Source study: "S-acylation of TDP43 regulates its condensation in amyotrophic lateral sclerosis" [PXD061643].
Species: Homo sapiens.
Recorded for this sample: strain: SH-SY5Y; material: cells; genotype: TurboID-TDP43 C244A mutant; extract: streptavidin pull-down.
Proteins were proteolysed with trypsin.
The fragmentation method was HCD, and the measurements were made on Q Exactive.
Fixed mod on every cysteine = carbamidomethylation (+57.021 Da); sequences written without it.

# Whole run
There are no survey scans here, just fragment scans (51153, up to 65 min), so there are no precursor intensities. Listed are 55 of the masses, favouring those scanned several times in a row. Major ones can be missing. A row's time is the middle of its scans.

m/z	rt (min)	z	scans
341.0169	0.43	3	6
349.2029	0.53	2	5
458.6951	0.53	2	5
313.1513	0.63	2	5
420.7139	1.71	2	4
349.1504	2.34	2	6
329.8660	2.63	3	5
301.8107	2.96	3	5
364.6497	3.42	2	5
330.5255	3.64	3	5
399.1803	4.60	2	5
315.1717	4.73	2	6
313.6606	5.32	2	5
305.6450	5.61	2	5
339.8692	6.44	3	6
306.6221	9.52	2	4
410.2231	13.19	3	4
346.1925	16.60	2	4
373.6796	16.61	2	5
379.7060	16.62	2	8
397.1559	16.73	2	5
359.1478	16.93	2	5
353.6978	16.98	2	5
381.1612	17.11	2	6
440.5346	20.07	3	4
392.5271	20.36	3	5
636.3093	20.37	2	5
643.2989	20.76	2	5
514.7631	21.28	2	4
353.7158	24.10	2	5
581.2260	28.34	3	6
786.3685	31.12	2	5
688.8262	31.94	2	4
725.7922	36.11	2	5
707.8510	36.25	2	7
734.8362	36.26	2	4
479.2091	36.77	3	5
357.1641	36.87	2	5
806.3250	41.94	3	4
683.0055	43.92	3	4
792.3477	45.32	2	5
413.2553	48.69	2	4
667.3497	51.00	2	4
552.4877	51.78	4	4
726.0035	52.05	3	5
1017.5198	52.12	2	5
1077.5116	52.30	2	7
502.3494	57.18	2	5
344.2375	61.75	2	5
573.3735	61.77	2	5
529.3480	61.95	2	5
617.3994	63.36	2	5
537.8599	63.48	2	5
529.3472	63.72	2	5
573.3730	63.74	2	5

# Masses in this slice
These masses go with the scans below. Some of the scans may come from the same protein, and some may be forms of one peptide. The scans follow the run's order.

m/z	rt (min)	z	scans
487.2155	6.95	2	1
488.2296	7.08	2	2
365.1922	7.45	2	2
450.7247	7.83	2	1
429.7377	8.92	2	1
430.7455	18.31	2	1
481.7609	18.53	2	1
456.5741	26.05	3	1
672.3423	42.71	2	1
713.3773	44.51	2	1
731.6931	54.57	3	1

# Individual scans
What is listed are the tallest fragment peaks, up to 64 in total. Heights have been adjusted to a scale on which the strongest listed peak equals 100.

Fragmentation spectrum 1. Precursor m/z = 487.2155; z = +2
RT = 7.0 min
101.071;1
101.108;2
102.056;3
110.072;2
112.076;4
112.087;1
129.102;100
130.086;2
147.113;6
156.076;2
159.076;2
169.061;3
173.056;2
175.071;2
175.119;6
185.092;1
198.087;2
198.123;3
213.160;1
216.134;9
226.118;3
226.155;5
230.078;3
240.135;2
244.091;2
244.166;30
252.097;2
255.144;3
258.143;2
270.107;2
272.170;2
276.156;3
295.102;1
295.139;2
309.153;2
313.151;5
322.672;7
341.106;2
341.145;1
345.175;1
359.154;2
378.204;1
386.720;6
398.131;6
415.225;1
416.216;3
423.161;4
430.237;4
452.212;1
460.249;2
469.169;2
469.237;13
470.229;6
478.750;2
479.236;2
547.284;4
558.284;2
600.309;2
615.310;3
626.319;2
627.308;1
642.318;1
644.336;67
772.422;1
Assigned peaks:
mz,ion
147.113,y_1
244.166,y_2
416.216,y_4
558.284,y_6
615.310,y_7
244.091,b_3
129.102,y_1-H2O
130.086,y_1-NH3
226.155,y_2-H2O
469.237,y_5-H2O
470.229,y_5-NH3
169.061,b_2-H2O
341.106,b_4-H2O
398.131,b_5-H2O
469.169,b_6-H2O
102.056,a_1
159.076,a_2
230.078,internal-GGD
270.107,internal-GDP
341.145,internal-AGDP
101.108,Imm-K
Candidate sequences:
1. EGGDGAAGDPK - 0.99
From: 28 kDa heat- and acid-stable phosphoprotein (PDAP1, Q13442)

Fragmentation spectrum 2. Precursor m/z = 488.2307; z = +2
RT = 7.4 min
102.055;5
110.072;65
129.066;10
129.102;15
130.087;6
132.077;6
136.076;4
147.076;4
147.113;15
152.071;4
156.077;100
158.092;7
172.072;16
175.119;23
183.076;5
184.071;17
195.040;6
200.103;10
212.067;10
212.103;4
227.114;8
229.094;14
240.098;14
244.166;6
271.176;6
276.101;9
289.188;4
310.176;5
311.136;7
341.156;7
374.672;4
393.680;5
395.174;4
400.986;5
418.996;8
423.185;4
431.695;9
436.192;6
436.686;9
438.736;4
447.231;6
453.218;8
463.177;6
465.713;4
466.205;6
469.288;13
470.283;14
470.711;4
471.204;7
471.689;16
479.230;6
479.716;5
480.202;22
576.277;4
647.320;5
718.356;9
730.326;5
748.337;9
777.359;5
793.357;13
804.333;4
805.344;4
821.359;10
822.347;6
Assigned peaks:
mz,ion
147.113,y_1
310.176,y_2
447.231,y_3
576.277,y_4
647.320,y_5
718.356,y_6
129.102,y_1-H2O
130.087,y_1-NH3
240.098,b_2-H2O
311.136,b_3-H2O
102.055,a_1
479.230,parent-H2O 2+
479.716,parent-NH3 2+
110.072,Imm-H
136.076,Imm-Y
Candidate sequences:
1. EQAAEHYK - 0.99
From: Nuclear mitotic apparatus protein 1 (NUMA1, Q14980)

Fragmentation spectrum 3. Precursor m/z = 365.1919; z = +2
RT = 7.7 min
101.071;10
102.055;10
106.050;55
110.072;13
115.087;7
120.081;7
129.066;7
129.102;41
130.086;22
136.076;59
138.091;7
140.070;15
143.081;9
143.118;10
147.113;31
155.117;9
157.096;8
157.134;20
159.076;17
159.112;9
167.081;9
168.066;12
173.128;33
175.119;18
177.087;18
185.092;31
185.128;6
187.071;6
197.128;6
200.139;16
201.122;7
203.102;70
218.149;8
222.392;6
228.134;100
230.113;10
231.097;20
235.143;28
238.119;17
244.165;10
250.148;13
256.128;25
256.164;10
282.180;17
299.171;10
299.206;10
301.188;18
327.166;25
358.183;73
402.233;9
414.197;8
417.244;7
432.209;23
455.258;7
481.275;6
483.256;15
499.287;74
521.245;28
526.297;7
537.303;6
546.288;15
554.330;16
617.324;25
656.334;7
Assigned peaks:
mz,ion
147.113,y_1
244.165,y_2
301.188,y_3
402.233,y_4
499.287,y_5
250.148,y_5 2+
231.097,b_2
129.102,y_1-H2O
130.086,y_1-NH3
481.275,y_5-H2O
203.102,a_2
238.119,internal-PTG-H2O
256.128,internal-PTG
102.055,Imm-E
Candidate sequences:
1. TEPTGPK - 0.99
From: Nuclear mitotic apparatus protein 1 (NUMA1, Q14980)

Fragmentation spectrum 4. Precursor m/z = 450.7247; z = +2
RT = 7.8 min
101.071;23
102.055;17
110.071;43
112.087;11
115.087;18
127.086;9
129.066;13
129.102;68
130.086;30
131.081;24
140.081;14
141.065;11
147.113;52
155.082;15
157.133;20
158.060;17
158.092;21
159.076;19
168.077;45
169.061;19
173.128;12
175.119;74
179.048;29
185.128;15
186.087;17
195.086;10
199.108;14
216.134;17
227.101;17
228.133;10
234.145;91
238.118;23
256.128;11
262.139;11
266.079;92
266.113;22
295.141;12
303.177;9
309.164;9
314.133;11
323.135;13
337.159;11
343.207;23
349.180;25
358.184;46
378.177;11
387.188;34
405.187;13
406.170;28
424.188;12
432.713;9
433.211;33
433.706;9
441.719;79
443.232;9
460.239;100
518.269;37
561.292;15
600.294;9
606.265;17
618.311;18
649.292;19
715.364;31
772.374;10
Assigned peaks:
mz,ion
147.113,y_1
234.145,y_2
460.239,y_4
561.292,y_5
618.311,y_6
715.364,y_7
358.184,y_7 2+
772.374,y_8
186.087,b_2
129.102,y_1-H2O
130.086,y_1-NH3
216.134,y_2-H2O
600.294,y_6-H2O
349.180,y_7-H2O 2+
378.177,y_8-NH3 2+
168.077,b_2-H2O
169.061,b_2-NH3
266.113,b_3-NH3
323.135,b_4-NH3
424.188,b_5-NH3
649.292,b_7-H2O
101.071,a_1
158.092,a_2
441.719,parent-H2O 2+
127.086,internal-GP-CO
131.081,internal-GT-CO
141.065,internal-GT-H2O
155.082,internal-GP
159.076,internal-GT
199.108,internal-TP
227.101,internal-PE
238.118,internal-PGT-H2O
256.128,internal-PGT
314.133,internal-PES
102.055,Imm-E
Candidate sequences:
1. QGPGTPESK - 0.99
From: Nuclear mitotic apparatus protein 1 (NUMA1, Q14980)

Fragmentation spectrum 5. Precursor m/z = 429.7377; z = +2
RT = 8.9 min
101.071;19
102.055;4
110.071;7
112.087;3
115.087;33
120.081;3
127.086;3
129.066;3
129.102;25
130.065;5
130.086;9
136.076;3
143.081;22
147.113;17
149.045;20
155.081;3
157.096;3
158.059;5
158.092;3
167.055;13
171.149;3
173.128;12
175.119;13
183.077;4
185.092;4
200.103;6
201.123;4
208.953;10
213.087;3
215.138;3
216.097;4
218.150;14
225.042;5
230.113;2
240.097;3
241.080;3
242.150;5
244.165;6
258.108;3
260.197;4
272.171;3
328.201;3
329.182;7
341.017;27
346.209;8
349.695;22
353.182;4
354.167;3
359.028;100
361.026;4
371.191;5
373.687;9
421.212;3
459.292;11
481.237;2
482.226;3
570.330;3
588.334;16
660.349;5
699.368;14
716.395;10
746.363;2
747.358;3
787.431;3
Assigned peaks:
mz,ion
147.113,y_1
218.150,y_2
346.209,y_3
459.292,y_4
588.334,y_5
716.395,y_6
787.431,y_7
143.081,b_2
129.102,y_1-H2O
130.086,y_1-NH3
201.123,y_2-NH3
329.182,y_3-NH3
570.330,y_5-H2O
699.368,y_6-NH3
349.695,y_6-H2O 2+
115.087,a_2
353.182,internal-QEL-H2O
371.191,internal-QEL
101.071,Imm-Q
102.055,Imm-E
Candidate sequences:
1. AAQELQAK - 0.99
From: Splicing factor 3B subunit 2 (SF3B2, Q13435)

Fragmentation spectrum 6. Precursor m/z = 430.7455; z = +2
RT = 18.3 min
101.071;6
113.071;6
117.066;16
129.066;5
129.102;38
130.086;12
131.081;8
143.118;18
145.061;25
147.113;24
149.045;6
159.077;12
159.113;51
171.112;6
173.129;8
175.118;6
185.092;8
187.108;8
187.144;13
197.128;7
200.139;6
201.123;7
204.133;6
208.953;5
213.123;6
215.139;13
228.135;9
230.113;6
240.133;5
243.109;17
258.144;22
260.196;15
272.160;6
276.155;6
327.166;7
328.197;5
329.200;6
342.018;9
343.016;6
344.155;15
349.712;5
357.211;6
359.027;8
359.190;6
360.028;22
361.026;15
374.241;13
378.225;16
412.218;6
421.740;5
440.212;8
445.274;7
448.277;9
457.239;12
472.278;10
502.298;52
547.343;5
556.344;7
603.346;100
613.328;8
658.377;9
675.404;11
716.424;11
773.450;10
Assigned peaks:
mz,ion
147.113,y_1
260.196,y_2
374.241,y_3
445.274,y_4
502.298,y_5
603.346,y_6
716.424,y_7
773.450,y_8
145.061,b_2
258.144,b_3
359.190,b_4
129.102,y_1-H2O
130.086,y_1-NH3
357.211,y_3-NH3
349.712,y_7-H2O 2+
378.225,y_8-H2O 2+
240.133,b_3-H2O
117.066,a_2
421.740,parent-H2O 2+
101.071,internal-GA-CO
129.066,internal-GA
131.081,internal-TG-CO
143.118,internal-GL-CO
159.077,internal-TG
171.112,internal-GL
187.144,internal-LT-CO
197.128,internal-LT-H2O
200.139,internal-NI-CO
215.139,internal-LT
228.135,internal-NI
230.113,internal-TGA
243.109,internal-GAN
272.160,internal-GLT
344.155,internal-TGAN
Candidate sequences:
1. SGLTGANIK - 0.50
2. SGLTGANLK - 0.50
These differ only by I and L, which have the same mass.
From: Eukaryotic peptide chain release factor GTP-binding subunit ERF3A (GSPT1, P15170) (or a close relative)

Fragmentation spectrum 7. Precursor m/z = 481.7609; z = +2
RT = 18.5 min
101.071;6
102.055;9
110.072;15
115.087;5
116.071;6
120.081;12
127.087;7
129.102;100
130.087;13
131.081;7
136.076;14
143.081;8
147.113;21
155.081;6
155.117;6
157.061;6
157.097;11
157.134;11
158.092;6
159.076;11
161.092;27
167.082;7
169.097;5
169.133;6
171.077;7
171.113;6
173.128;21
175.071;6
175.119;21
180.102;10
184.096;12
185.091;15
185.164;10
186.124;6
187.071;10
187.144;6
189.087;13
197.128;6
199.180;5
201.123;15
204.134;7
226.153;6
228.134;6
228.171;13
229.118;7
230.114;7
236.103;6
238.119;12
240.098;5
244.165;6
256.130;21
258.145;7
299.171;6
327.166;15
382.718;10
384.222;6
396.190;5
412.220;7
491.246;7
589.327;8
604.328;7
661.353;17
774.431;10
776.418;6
Assigned peaks:
mz,ion
147.113,y_1
491.246,y_4
604.328,y_5
661.353,y_6
774.431,y_7
189.087,b_2
129.102,y_1-H2O
130.087,y_1-NH3
258.145,y_2-NH3
171.077,b_2-H2O
161.092,a_2
101.071,Imm-Q
102.055,Imm-E
Candidate sequences:
1. TSLGLSEQK - 0.99
From: Glutamine--tRNA ligase (QARS1, P47897)

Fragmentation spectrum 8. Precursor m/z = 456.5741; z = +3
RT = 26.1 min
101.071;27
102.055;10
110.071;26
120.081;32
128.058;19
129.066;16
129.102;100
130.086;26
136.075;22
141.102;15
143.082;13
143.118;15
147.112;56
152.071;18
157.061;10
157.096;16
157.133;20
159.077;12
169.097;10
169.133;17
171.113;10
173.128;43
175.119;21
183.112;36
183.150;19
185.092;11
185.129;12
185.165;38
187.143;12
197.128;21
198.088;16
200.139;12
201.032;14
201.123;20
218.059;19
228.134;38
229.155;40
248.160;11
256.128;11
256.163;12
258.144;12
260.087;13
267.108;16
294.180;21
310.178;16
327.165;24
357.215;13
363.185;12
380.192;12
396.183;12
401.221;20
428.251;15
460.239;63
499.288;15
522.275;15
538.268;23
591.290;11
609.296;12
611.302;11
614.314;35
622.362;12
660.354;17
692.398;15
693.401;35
Assigned peaks:
mz,ion
147.112,y_1
363.185,y_3
460.239,y_4
660.354,y_6
267.108,b_2
380.192,b_3
609.296,b_6
611.302,b_12 2+
129.102,y_1-H2O
130.086,y_1-NH3
258.144,y_2-H2O
591.290,b_6-H2O
102.055,a_1
256.163,internal-IAA
110.071,Imm-H
Candidate sequences:
1. EHIAASVSIPSEK - 0.90
From: Large proline-rich protein BAG6 (BAG6, P46379)

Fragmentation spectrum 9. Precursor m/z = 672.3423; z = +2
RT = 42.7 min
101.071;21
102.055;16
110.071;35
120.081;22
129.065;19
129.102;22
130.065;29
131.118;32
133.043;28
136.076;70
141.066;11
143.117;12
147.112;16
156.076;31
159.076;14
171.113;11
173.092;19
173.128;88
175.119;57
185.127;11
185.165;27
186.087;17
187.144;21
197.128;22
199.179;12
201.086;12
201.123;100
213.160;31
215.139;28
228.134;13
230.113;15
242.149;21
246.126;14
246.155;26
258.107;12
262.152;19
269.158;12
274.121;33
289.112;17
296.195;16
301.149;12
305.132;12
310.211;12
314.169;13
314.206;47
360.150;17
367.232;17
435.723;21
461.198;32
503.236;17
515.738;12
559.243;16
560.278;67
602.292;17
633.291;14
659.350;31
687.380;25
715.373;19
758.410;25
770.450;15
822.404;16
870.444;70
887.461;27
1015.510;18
Assigned peaks:
mz,ion
156.076,y_1
269.158,y_2
870.444,y_8
435.723,y_8 2+
515.738,y_9 2+
201.123,b_2
314.206,b_3
296.195,b_3-H2O
173.128,a_2
602.292,internal-PGYNAV
110.071,Imm-H
133.043,Imm-C(cam)
136.076,Imm-Y
Candidate sequences:
1. SIICPGYNAVLH - 0.65
From: Eukaryotic peptide chain release factor GTP-binding subunit ERF3A (GSPT1, P15170) (or a close relative), if the peptide is right

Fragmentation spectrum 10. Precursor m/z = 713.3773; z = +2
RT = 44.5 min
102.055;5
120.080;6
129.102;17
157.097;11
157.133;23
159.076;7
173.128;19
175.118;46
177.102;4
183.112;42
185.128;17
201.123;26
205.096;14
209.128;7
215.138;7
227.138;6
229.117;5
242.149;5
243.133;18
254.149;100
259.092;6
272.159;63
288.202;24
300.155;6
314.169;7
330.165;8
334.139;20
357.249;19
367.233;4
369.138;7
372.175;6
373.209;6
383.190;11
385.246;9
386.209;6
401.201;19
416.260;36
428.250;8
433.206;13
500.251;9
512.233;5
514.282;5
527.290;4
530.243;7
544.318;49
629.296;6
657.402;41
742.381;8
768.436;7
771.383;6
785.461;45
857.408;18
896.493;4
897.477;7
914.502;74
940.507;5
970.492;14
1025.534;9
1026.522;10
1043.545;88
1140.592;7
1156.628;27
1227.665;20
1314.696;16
Assigned peaks:
mz,ion
175.118,y_1
386.209,y_3
500.251,y_4
629.296,y_5
742.381,y_6
857.408,y_7
970.492,y_8
1140.592,y_10
157.097,b_2
129.102,a_2
102.055,Imm-E
Candidate sequences:
1. GVEGLIDIENPNR - 0.90
From: 28 kDa heat- and acid-stable phosphoprotein (PDAP1, Q13442)

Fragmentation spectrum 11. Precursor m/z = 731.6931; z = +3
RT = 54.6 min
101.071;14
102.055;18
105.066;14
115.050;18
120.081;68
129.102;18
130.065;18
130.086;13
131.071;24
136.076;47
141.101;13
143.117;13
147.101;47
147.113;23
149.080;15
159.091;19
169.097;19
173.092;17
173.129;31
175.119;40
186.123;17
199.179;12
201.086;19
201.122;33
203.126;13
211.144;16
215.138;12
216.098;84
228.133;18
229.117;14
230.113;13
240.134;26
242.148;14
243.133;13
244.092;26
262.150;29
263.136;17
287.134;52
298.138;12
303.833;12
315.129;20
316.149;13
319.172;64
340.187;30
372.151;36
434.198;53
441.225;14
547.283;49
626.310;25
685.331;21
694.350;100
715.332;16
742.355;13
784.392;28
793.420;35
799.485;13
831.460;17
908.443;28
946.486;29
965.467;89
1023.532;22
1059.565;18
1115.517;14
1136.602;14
Assigned peaks:
mz,ion
175.119,y_1
319.172,y_3
434.198,y_4
547.283,y_5
694.350,y_6
793.420,y_7
908.443,y_8
965.467,y_9
216.098,b_2
287.134,b_3
626.310,b_6
1115.517,b_11
141.101,internal-AP-CO
169.097,internal-AP
173.129,internal-SL-CO
201.122,internal-SL
211.144,internal-PL
215.138,internal-LE-CO
229.117,internal-LD
243.133,internal-LE
298.138,internal-SLD-H2O
316.149,internal-SLD
340.187,internal-PLE
101.071,Imm-Q
102.055,Imm-E
120.081,Imm-F
Candidate sequences:
1. SQAPLESSLDSLGDVFLDSGR - 0.99
From: Nuclear mitotic apparatus protein 1 (NUMA1, Q14980)

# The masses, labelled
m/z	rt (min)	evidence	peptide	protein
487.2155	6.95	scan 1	EGGDGAAGDPK	PDAP1
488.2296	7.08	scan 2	EQAAEHYK	NUMA1
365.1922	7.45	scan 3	TEPTGPK	NUMA1
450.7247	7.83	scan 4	QGPGTPESK	NUMA1
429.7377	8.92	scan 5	AAQELQAK	SF3B2
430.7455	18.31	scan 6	SGLTGANIK (I or L uncertain)	GSPT1 (or a close relative)
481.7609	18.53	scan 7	TSLGLSEQK	QARS1
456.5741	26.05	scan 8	EHIAASVSIPSEK	BAG6
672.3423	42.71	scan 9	SIICPGYNAVLH (uncertain)	GSPT1 (or a close relative), if the peptide is right
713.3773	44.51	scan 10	GVEGLIDIENPNR	PDAP1
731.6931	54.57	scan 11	SQAPLESSLDSLGDVFLDSGR	NUMA1

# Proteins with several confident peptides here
- Scans 1 and 10: 2 peptides of 28 kDa heat- and acid-stable phosphoprotein (PDAP1, Q13442). These scans cover residues 42-52 and 76-88 of its 181 residues.
- Scans 2, 3, 4 and 11: 4 peptides of Nuclear mitotic apparatus protein 1 (NUMA1, Q14980). These scans cover residues 1115-1121, 1604-1611, 1782-1802 and 1996-2004 of its 2115 residues.